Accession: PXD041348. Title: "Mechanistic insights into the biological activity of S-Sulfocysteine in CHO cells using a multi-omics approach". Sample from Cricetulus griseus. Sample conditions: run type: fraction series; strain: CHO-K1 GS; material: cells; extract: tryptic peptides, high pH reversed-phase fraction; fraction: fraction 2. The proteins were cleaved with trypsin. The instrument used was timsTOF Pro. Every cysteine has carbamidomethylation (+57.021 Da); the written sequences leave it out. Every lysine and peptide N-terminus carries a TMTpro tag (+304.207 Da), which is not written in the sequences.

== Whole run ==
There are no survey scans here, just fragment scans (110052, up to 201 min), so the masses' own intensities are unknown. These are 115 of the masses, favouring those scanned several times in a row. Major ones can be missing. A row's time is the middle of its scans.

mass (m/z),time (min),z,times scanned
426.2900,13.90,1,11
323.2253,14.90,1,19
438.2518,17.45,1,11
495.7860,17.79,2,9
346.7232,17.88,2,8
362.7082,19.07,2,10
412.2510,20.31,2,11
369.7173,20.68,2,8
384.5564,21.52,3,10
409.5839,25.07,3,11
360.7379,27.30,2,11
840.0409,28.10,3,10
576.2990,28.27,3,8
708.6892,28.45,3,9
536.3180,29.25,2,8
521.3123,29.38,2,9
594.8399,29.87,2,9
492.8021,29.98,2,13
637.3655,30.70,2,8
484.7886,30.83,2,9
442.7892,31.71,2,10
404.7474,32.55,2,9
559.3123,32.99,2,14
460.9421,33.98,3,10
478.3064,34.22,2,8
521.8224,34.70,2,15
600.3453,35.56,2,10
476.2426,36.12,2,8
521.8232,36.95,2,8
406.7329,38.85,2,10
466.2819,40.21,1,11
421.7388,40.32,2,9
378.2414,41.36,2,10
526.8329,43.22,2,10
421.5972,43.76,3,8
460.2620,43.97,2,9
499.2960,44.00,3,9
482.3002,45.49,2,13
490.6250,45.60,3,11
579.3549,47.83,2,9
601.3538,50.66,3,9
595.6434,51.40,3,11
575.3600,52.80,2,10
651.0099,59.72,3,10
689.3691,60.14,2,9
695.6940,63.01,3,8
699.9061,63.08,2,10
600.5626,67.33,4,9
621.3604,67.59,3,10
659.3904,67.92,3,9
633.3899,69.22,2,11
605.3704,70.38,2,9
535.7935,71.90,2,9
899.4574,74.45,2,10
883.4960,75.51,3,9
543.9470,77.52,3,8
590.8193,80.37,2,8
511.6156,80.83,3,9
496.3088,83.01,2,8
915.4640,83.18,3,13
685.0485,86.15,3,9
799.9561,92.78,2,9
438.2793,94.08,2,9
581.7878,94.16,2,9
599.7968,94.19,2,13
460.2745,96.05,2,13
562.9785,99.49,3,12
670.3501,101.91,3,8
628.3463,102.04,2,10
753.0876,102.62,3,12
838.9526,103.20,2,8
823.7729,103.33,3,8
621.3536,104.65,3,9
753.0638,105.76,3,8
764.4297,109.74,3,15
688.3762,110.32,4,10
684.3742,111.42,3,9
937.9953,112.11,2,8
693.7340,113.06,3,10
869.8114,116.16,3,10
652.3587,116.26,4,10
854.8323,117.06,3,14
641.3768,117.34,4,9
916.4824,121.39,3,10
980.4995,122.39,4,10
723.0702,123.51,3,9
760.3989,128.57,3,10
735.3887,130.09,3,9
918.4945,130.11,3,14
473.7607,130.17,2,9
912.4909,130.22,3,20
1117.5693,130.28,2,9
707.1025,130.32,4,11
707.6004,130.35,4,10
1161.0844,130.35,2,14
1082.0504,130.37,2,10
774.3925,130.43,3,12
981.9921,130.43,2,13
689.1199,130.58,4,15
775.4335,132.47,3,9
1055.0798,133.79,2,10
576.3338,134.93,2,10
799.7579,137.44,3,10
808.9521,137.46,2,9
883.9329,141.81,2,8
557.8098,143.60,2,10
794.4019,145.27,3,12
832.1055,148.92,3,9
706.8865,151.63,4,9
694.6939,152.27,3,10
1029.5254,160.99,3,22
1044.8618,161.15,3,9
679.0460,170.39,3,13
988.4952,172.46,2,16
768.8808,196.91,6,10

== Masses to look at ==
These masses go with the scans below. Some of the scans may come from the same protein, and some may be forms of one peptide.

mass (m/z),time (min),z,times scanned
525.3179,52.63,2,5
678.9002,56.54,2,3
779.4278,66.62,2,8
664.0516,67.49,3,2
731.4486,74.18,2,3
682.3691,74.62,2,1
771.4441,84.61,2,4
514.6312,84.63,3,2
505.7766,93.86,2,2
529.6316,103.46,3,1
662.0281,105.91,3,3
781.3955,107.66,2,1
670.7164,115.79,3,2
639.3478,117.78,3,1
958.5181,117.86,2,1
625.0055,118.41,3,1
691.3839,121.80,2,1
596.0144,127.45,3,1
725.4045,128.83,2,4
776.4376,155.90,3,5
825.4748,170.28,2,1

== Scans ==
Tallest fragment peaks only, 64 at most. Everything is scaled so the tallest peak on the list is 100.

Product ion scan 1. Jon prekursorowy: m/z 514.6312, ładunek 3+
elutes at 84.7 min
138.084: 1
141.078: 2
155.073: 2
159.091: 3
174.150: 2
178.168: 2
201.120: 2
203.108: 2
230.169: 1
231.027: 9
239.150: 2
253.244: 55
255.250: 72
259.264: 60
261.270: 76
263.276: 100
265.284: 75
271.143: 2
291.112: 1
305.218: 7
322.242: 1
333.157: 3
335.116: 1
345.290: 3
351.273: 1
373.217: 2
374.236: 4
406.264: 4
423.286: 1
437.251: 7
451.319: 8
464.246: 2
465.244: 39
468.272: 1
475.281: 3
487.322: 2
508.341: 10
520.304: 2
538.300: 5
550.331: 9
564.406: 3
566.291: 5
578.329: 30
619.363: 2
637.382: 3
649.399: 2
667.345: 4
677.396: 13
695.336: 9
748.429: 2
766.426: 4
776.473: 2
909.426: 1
Hits:
* CIVVEEGK (99%)
Fragment annotation: b1+ (465.244); b2+ (578.329); b3+ (677.396); y2+ (508.341); a2+ (550.331); y1+ (451.319); a1+ (437.251); y4+ (766.426); y3+ (637.382); a3+ (649.399)

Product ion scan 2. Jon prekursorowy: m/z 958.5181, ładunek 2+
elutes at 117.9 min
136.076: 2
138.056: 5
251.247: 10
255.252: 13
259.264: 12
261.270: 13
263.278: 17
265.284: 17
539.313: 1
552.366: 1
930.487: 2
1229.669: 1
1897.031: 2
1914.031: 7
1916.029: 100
Hits:
* YALYDASFETK (90%)
Fragment annotation: p+ (1916.029); immonium Y (136.076); b5+ (930.487); b2+ (539.313); y2+ (552.366)

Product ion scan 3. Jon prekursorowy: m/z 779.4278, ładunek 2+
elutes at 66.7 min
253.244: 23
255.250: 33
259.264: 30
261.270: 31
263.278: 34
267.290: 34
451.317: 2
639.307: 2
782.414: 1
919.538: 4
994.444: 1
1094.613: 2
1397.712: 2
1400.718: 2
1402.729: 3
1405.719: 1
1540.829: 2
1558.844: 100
Hits:
* CSSPEEIK (90%)
Fragment annotation: y5+ (919.538); y1+ (451.317); b3+ (639.307); b6+ (994.444)

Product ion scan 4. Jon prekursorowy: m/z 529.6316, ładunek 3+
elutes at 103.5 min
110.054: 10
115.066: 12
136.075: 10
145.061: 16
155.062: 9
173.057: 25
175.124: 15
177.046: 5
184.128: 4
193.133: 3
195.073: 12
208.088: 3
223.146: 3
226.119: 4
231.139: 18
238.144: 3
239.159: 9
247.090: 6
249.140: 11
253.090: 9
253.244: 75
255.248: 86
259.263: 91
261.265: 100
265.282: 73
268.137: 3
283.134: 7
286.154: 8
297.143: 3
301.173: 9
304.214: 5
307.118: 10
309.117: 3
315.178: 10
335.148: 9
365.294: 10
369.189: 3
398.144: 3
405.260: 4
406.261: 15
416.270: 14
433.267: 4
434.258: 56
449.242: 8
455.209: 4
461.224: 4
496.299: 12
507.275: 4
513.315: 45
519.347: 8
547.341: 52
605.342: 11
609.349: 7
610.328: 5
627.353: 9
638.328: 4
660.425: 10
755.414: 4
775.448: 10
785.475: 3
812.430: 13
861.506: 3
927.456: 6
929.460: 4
Hits:
* ELLDGGANPLQR (99%)
Fragment annotation: b1+ (434.258); b2+ (547.341); y4+ (513.315); a1+ (406.261); y8+ (812.430); b3+ (660.425); b4+ (775.448); y5+ (627.353); y2-NH3+ (286.154); a2+ (519.347); y9+ (927.456); y5-NH3+ (610.328); y7+ (755.414)

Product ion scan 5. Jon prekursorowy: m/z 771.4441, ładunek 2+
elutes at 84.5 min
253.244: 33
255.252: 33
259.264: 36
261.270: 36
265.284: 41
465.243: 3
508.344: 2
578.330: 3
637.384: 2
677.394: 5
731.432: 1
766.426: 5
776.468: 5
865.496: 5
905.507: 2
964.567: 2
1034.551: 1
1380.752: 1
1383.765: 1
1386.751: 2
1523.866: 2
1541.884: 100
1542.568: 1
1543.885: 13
Same neutral mass as scan 1, at another charge and at about the same time. Recurring here: that scan's b1+, b2+, b3+, y2+, y3+ and y4+.
Hits:
* CIVVEEGK (90%)
Fragment annotation: p+ (1541.884); b3+ (677.394); y5+ (865.496); b4+ (776.468); y4+ (766.426); b2+ (578.330); b1+ (465.243); y6+ (964.567); y3+ (637.384); b5+ (905.507); y2+ (508.344); b6+ (1034.551)

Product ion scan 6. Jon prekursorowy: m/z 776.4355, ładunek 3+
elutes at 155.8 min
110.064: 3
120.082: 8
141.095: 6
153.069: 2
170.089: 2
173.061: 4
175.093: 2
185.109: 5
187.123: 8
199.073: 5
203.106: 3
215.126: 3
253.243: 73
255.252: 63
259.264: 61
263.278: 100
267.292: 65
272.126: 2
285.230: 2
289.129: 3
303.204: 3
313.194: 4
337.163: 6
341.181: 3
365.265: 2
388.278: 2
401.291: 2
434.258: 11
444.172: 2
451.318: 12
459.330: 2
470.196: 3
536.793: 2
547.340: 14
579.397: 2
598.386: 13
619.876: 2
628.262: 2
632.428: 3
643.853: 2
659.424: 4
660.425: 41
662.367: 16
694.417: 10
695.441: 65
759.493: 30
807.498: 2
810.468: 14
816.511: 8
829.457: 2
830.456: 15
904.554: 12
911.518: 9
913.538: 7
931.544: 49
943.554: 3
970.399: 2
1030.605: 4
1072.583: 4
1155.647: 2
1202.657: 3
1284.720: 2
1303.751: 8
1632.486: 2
Hits:
* EILVGDVGDTITDPFK (99%)
Fragment annotation: y3+ (695.441); b6+ (931.544); b3+ (660.425); b4+ (759.493); y4+ (810.468); b2+ (547.340); y2+ (598.386); y1+ (451.318); b1+ (434.258); y5+ (911.518); immonium F (120.082); b5+ (816.511); b6-H2O+ (913.538); b7+ (1030.605); a3+ (632.428); b9+ (1202.657); int(VGD) (272.126)

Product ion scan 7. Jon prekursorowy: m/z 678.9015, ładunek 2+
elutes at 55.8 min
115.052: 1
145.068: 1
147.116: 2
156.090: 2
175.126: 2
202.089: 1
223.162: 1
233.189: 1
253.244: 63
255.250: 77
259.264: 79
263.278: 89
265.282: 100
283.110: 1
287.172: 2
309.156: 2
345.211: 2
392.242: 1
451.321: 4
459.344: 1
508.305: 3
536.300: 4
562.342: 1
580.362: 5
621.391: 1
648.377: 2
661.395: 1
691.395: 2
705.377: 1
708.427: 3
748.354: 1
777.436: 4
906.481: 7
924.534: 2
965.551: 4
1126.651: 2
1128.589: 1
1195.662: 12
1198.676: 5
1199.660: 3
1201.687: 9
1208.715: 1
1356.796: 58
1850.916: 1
Hits:
* SGSLQEK (70%)
Fragment annotation: p+ (1356.796); b6+ (906.481); y2+ (580.362); y6+ (965.551); b3+ (536.300); y1+ (451.321); b5+ (777.436); a3+ (508.305); y3+ (708.427); y3-NH3+ (691.395); b1+ (392.242); y2-H2O+ (562.342)

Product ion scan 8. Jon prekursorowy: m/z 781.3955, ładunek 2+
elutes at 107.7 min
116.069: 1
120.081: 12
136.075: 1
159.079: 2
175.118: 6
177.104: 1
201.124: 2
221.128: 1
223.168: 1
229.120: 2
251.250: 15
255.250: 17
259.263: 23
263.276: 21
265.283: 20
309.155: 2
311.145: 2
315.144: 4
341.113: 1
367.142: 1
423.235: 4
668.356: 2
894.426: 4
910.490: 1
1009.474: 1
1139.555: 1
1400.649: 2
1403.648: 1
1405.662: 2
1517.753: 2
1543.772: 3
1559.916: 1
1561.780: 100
Hits:
* TFDIENDTFR (90%)
Fragment annotation: p+ (1561.780); immonium F (120.081); y1+ (175.118); y3+ (423.235); y7+ (894.426); b3+ (668.356); b7+ (1139.555); b5+ (910.490); y8+ (1009.474)

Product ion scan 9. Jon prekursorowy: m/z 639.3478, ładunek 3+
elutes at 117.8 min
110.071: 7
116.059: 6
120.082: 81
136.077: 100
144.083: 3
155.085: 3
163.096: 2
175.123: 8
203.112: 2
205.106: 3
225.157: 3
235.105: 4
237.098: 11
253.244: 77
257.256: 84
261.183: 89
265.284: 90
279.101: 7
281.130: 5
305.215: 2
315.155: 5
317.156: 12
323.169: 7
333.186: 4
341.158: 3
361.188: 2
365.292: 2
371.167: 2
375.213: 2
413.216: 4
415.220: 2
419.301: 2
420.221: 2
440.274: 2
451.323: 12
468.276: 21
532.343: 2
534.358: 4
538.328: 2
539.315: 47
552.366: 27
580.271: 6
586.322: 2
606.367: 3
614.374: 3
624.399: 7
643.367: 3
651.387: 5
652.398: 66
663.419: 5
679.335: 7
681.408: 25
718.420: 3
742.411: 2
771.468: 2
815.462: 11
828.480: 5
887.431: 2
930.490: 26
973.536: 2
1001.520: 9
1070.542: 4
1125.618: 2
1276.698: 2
The same neutral mass as scan 2, at another charge and at about the same time. Shared peaks include that scan's b2+, b5+ and y2+.
Hits:
* YALYDASFETK (99%)
Fragment annotation: immonium Y (136.077); immonium F (120.082); b3+ (652.398); b2+ (539.315); y2+ (552.366); b5+ (930.490); y3+ (681.408); b1+ (468.276); y1+ (451.323); b4+ (815.462); b6+ (1001.520); a3+ (624.399); y4+ (828.480); b7-H2O+ (1070.542); y2-H2O+ (534.358); intact tag (305.215); a6+ (973.536)

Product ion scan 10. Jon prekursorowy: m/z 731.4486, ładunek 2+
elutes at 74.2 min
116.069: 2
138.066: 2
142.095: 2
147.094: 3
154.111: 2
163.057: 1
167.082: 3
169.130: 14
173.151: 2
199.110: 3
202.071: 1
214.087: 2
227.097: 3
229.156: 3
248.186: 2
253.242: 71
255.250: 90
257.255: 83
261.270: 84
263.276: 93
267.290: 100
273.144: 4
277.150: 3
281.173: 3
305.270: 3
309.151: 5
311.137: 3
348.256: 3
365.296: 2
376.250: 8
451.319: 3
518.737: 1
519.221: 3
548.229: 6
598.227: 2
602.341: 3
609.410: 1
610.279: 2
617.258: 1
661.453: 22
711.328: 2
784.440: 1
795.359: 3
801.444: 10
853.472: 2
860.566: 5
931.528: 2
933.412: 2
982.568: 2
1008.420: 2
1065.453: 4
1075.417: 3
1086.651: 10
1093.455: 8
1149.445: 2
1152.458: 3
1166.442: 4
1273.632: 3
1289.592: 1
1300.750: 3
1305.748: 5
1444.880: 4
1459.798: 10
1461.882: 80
Hits: not identified

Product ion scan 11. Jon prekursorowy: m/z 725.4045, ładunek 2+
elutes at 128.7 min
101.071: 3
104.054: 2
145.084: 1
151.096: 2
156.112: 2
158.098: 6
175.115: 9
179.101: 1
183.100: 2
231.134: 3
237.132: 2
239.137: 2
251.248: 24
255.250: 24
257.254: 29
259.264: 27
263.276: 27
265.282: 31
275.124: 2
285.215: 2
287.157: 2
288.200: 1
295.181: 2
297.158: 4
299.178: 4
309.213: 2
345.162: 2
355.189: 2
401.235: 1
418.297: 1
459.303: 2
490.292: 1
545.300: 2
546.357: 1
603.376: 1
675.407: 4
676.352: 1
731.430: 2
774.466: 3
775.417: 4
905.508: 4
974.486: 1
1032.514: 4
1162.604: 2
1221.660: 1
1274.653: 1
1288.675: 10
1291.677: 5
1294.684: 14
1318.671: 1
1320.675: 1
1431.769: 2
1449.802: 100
Hits:
* LQEVMQELR (90%)
Fragment annotation: p+ (1449.802); b5+ (905.508); y6+ (775.417); y8+ (1032.514); b3+ (675.407); b4+ (774.466); immonium Q (101.071); b7+ (1162.604); immonium M (104.054); y4+ (545.300); y5+ (676.352); y2+ (288.200); b1+ (418.297); b2+ (546.357)

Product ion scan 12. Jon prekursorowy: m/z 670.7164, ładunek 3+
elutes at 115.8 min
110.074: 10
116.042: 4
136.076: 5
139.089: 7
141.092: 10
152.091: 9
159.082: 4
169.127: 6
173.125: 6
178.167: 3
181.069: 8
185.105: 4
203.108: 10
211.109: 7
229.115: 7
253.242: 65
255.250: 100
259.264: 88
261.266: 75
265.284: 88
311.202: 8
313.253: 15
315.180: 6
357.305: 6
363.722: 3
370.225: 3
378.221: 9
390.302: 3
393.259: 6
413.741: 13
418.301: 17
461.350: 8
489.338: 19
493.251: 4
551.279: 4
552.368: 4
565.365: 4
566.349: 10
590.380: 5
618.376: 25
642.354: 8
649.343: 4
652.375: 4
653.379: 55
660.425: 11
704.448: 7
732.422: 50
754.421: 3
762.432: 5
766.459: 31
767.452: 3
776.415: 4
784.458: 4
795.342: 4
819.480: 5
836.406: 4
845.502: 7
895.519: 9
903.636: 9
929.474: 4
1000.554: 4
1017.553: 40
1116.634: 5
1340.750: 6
Hits:
* IAENLGDVQISDK (99%)
Fragment annotation: y3+ (653.379); b4+ (732.422); b7+ (1017.553); y4+ (766.459); b3+ (618.376); b2+ (489.338); b1+ (418.301); y2+ (566.349); b5+ (845.502); b10-NH3+ (1340.750); b8+ (1116.634); a3+ (590.380); a1+ (390.302)

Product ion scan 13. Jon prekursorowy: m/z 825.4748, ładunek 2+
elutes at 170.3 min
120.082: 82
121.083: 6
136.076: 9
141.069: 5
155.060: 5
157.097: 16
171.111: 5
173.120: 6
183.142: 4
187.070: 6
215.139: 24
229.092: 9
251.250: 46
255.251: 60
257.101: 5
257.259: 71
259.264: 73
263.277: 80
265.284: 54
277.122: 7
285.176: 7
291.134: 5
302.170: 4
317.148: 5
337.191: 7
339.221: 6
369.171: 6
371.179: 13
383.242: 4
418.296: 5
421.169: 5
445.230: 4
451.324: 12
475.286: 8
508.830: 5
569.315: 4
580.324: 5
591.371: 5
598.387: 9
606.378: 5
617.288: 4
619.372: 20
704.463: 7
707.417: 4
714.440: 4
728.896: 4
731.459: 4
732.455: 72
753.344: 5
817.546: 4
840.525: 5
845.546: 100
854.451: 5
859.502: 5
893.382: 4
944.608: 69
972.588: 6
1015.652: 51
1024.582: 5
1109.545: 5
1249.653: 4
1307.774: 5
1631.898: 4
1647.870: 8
Hits:
* LGGSLIVAFEGSPV (99%)
Fragment annotation: b6+ (845.546); immonium F (120.082); b5+ (732.455); b7+ (944.608); b8+ (1015.652); y2+ (215.139); b4+ (619.372); a5+ (704.463); b1+ (418.296); int(FEGS) (421.169); y6-H2O+ (617.288); a6+ (817.546); y3+ (302.170); b5-H2O+ (714.440)

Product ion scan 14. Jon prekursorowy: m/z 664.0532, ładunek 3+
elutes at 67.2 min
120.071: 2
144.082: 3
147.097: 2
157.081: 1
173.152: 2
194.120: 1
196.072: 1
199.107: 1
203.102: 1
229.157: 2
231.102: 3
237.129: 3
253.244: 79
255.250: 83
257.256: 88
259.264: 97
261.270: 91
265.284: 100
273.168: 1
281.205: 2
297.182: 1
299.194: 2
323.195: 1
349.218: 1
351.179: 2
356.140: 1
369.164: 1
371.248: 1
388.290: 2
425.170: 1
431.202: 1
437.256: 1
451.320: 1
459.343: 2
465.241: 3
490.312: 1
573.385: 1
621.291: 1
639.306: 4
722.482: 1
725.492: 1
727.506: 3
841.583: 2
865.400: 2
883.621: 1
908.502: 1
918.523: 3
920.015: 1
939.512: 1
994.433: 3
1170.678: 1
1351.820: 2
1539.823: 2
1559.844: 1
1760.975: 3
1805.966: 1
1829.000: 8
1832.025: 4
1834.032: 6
Compared with scan 3, the neutral mass is about 432.30 Da heavier. Recurring here: that scan's b3+, b6+ and y1+. Moved by the same mass: scan 3's y5+ to 1351.820 (y6+ here).
Hits:
* CSSPEEIKK (90%)
Fragment annotation: b3+ (639.306); b1+ (465.241); b6+ (994.433); b8+ (1539.823); y6+ (1351.820); b5+ (865.400); y1+ (451.320); a1+ (437.256); y2+ (883.621); b3-H2O+ (621.291)

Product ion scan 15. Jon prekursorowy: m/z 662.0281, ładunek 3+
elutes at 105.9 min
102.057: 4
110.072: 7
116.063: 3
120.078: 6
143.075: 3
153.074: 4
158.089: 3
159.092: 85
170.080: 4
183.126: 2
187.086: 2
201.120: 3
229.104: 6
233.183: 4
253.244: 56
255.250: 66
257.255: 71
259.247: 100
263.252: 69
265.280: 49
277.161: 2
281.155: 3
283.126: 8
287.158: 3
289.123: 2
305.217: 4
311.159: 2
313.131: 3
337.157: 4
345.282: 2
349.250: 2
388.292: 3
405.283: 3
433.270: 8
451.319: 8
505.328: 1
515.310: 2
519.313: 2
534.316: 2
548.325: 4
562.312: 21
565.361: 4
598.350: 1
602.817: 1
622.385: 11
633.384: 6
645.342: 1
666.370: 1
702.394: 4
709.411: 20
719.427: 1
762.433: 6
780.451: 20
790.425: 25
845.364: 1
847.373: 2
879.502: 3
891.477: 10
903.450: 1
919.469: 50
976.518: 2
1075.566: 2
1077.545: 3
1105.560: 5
Hits:
* QEVEEWVASGNK (99%)
Fragment annotation: immonium W (159.092); b5+ (919.469); b4+ (790.425); b2+ (562.312); y4+ (709.411); y5+ (780.451); y3+ (622.385); a5+ (891.477); b1+ (433.270); y1+ (451.319); y5-H2O+ (762.433); a3+ (633.384); b6+ (1105.560); y2+ (565.361); a6+ (1077.545); a1+ (405.283); a2+ (534.316)

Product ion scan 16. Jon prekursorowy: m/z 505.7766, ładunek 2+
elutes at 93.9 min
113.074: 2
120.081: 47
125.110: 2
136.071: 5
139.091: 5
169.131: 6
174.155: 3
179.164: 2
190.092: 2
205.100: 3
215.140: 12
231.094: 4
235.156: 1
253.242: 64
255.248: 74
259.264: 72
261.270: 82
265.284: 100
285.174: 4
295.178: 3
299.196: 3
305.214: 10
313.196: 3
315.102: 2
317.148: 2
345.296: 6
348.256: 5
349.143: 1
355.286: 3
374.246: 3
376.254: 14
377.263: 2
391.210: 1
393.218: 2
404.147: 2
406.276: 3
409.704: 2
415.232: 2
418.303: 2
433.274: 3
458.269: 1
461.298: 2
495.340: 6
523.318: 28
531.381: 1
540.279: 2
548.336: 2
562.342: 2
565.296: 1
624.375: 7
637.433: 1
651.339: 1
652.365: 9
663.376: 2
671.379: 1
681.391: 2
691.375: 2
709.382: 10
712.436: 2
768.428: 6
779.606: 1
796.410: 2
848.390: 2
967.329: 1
Hits:
* AFEGSPV (30%)
Fragment annotation: immonium F (120.081); b2+ (523.318); b1+ (376.254); y2+ (215.140); intact tag (305.214); b4+ (709.382); b3+ (652.365); a3+ (624.375); a1+ (348.256); a4+ (681.391); b4-H2O+ (691.375); b5+ (796.410)

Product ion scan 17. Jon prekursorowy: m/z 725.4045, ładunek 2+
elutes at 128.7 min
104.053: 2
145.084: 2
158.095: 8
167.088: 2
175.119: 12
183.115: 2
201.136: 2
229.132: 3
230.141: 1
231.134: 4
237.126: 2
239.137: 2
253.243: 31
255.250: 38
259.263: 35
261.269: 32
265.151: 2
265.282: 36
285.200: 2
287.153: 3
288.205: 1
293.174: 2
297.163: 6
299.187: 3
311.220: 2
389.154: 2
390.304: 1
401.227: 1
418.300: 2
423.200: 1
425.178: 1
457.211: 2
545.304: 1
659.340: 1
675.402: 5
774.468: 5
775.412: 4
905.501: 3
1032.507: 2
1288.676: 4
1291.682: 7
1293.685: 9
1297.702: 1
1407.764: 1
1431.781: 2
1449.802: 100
Same precursor as scan 11 and at about the same time. The peaks in common include that scan's b1+, b3+, b4+, b5+, y2+, y4+, y6+ and y8+.
Hits:
* LQEVMQELR (90%)
Fragment annotation: p+ (1449.802); y1+ (175.119); y1-NH3+ (158.095); b3+ (675.402); b4+ (774.468); y6+ (775.412); b5+ (905.501); y8+ (1032.507); immonium M (104.053); b1+ (418.300); y4+ (545.304); a1+ (390.304); y2+ (288.205)

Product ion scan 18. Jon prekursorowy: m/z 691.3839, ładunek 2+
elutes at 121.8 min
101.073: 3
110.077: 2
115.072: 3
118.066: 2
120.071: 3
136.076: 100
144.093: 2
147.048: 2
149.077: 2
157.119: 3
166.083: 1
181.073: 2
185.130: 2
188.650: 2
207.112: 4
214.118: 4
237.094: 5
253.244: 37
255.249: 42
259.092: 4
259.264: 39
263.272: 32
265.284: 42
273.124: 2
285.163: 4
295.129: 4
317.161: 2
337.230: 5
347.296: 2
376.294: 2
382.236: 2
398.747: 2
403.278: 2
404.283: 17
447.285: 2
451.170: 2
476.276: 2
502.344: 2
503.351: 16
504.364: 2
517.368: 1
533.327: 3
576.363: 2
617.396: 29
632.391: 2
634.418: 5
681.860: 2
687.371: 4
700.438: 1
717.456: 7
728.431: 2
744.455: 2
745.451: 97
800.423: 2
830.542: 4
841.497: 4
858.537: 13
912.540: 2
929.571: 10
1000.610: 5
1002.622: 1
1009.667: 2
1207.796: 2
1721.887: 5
Hits:
* VVNQLAAAYE (98%)
Fragment annotation: immonium Y (136.076); b4+ (745.451); b3+ (617.396); b1+ (404.283); b2+ (503.351); b5+ (858.537); b6+ (929.571); a4+ (717.456); b7+ (1000.610); int(VN) (214.118); a5+ (830.542); b4-NH3+ (728.431); int(LA) (185.130); b6-NH3+ (912.540)

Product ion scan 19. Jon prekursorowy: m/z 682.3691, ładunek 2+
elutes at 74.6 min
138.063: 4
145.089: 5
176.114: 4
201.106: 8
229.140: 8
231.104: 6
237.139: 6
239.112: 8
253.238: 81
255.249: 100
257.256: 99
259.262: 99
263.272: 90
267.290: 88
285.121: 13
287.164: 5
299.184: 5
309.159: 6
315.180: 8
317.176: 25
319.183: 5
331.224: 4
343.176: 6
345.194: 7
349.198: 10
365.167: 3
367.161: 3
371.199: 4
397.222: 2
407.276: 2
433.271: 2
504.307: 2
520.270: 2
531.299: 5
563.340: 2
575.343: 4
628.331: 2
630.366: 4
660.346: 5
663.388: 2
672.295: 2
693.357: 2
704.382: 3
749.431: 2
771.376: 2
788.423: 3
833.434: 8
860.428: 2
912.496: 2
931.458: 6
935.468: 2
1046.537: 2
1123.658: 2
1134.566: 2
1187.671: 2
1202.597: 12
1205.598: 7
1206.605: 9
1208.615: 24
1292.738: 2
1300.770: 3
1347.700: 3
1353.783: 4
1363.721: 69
Hits:
* QAAEEVWAR (90%)
Fragment annotation: p+ (1363.721); b5+ (833.434); y8+ (931.458); y5+ (660.346); y4+ (531.299); b3+ (575.343); b4+ (704.382); y7+ (860.428); y6-H2O+ (771.376); b1+ (433.271); b2+ (504.307)

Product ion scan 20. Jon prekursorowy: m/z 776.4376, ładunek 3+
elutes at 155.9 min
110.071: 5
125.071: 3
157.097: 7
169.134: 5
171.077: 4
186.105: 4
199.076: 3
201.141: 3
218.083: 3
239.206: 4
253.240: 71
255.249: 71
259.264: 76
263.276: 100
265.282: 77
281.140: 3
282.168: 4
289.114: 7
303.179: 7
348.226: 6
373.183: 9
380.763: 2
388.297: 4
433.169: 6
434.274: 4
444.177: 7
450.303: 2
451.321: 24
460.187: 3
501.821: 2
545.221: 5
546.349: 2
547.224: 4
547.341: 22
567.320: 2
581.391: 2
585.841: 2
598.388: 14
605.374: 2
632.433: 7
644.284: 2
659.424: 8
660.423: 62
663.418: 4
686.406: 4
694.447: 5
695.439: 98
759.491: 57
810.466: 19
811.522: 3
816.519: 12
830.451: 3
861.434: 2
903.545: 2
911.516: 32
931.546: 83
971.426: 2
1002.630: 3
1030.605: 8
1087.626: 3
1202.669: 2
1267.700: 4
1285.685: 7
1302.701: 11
The same precursor as scan 6 and at about the same time. Recurring here: that scan's b6+, b7+, b9+, y1+, y2+, y3+, y4+ and y5+.
Hits:
* EILVGDVGDTITDPFK (99%)
Fragment annotation: y3+ (695.439); b6+ (931.546); b3+ (660.423); b4+ (759.491); y5+ (911.516); y1+ (451.321); b2+ (547.341); y4+ (810.466); y2+ (598.388); b5+ (816.519); b7+ (1030.605); int(VG) (157.097); b10-H2O+ (1285.685); a3+ (632.433); y3++ (348.226); b8+ (1087.626); a6+ (903.545); b9+ (1202.669)

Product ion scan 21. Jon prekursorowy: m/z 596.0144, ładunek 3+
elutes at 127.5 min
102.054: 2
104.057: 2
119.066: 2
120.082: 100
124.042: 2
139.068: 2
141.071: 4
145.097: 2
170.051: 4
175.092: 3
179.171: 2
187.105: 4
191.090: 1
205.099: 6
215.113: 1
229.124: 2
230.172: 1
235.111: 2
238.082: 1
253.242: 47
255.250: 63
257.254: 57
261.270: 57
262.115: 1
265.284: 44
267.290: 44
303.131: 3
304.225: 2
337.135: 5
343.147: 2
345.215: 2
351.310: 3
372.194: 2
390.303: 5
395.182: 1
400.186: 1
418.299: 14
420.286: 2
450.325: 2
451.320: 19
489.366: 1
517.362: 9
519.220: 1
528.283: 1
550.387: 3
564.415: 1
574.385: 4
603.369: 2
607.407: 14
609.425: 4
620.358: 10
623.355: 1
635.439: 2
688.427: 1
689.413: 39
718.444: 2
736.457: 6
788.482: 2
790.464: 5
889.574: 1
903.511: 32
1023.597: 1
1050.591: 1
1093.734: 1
Hits:
* LVGDVDFEGVK (99%)
Fragment annotation: immonium F (120.082); b4+ (689.413); b6+ (903.511); y1+ (451.320); y3+ (607.407); b1+ (418.299); b2+ (517.362); y4+ (736.457); a1+ (390.303); b3+ (574.385); y2+ (550.387); y4-H2O+ (718.444); b5+ (788.482); immonium E (102.054); b7+ (1050.591); a2+ (489.366)

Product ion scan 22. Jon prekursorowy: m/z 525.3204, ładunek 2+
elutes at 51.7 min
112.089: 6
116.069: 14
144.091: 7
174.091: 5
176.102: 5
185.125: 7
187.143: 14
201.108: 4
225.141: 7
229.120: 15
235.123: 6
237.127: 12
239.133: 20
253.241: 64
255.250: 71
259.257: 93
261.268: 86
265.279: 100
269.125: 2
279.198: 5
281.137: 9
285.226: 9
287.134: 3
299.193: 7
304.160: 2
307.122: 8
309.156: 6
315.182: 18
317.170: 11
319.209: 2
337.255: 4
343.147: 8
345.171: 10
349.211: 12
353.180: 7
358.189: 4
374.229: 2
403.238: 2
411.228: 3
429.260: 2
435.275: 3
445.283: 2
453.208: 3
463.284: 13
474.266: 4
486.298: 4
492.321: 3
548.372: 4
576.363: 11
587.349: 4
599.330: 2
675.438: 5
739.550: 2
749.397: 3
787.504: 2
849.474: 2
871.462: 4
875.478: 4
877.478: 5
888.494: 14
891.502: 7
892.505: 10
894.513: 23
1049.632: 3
Hits:
* GTLVAER (45%)
Fragment annotation: y4-NH3++ (229.120); b2+ (463.284); b3+ (576.363); b4+ (675.438); a3+ (548.372); y4+ (474.266); y5+ (587.349); y2-NH3+ (287.134); y2+ (304.160)

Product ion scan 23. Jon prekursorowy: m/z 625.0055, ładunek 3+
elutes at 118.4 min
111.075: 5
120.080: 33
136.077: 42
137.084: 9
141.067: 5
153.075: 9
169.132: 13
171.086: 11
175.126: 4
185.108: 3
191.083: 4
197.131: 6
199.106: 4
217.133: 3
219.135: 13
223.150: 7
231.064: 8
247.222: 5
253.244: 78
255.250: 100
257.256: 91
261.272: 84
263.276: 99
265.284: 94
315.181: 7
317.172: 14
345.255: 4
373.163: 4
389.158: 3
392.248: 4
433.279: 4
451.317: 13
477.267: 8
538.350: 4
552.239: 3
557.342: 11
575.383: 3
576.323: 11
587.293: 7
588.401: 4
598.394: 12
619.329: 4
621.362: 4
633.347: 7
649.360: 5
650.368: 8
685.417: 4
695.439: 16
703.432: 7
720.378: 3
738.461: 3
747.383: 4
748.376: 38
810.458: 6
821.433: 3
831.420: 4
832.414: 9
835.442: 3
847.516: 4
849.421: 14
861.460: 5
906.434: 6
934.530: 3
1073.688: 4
Compared with scan 6, the neutral mass is about 454.29 Da lighter. Recurring here: scan 6's y1+, y2+, y3+ and y4+. Moved by the same mass: scan 6's b7+ to 576.323 (b3+ here), b9+ to 748.376 (b5+ here).
Hits:
* GDVGDTITDPFK (90%)
Fragment annotation: b5+ (748.376); immonium F (120.080); y3+ (695.439); b6+ (849.421); y1+ (451.317); y2+ (598.394); b3+ (576.323); b2+ (477.267); b4+ (633.347); y4+ (810.458); y9++ (649.360); b6-H2O+ (831.420); p-NH3+++ (619.329); y11-H2O++ (747.383); a6+ (821.433); a5+ (720.378)

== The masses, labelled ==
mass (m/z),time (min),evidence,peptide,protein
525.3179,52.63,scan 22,GTLVAER (only a guess),"Coro1b, if the peptide is right"
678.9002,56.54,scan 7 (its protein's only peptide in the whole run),SGSLQEK (uncertain),"Peroxisomal membrane protein 4 (A0A061HXW3), if the peptide is right (rests on one peptide)"
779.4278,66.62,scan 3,CSSPEEIK,Dstn
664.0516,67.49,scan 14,CSSPEEIKK,Dstn
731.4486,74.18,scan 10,unassigned,-
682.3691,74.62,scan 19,QAAEEVWAR,Tmem209
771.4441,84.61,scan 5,CIVVEEGK,Dstn
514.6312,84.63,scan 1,CIVVEEGK,Dstn
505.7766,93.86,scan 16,AFEGSPV (only a guess),"Dstn, if the peptide is right"
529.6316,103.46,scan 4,ELLDGGANPLQR,Clpb
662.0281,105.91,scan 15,QEVEEWVASGNK,Mthfd2
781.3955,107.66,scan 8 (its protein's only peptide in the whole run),TFDIENDTFR,Kdelr3 (rests on one peptide)
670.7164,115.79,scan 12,IAENLGDVQISDK,Clpb
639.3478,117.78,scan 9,YALYDASFETK,Dstn
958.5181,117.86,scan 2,YALYDASFETK,Dstn
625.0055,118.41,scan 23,GDVGDTITDPFK,Dstn
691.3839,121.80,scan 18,VVNQLAAAYE,Clpb
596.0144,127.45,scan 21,LVGDVDFEGVK,Mthfd2
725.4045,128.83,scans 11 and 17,LQEVMQELR,Coro1b
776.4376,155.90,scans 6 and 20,EILVGDVGDTITDPFK,Dstn
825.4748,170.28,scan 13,LGGSLIVAFEGSPV,Dstn

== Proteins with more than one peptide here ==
- Scans 1, 2, 3, 5, 6, 9, 13, 14, 20 and 23: 7 peptides of Destrin (Dstn, G3GVX2). These scans cover residues 23-31, 46-69, 82-92 and 152-165 of its 165 residues. Scan 16 may belong here too.
- Scans 4, 12 and 18: 3 peptides of Mitochondrial disaggregase (Clpb, A0A9J7FLT1). These scans cover residues 302-313, 539-551 and 648-657 of its 725 residues.
- Scans 15 and 21: 2 peptides of Bifunctional methylenetetrahydrofolate dehydrogenase/cyclohydrolase, mitochondrial (Mthfd2, G3I4A7). These scans cover residues 55-66 and 289-299 of its 350 residues.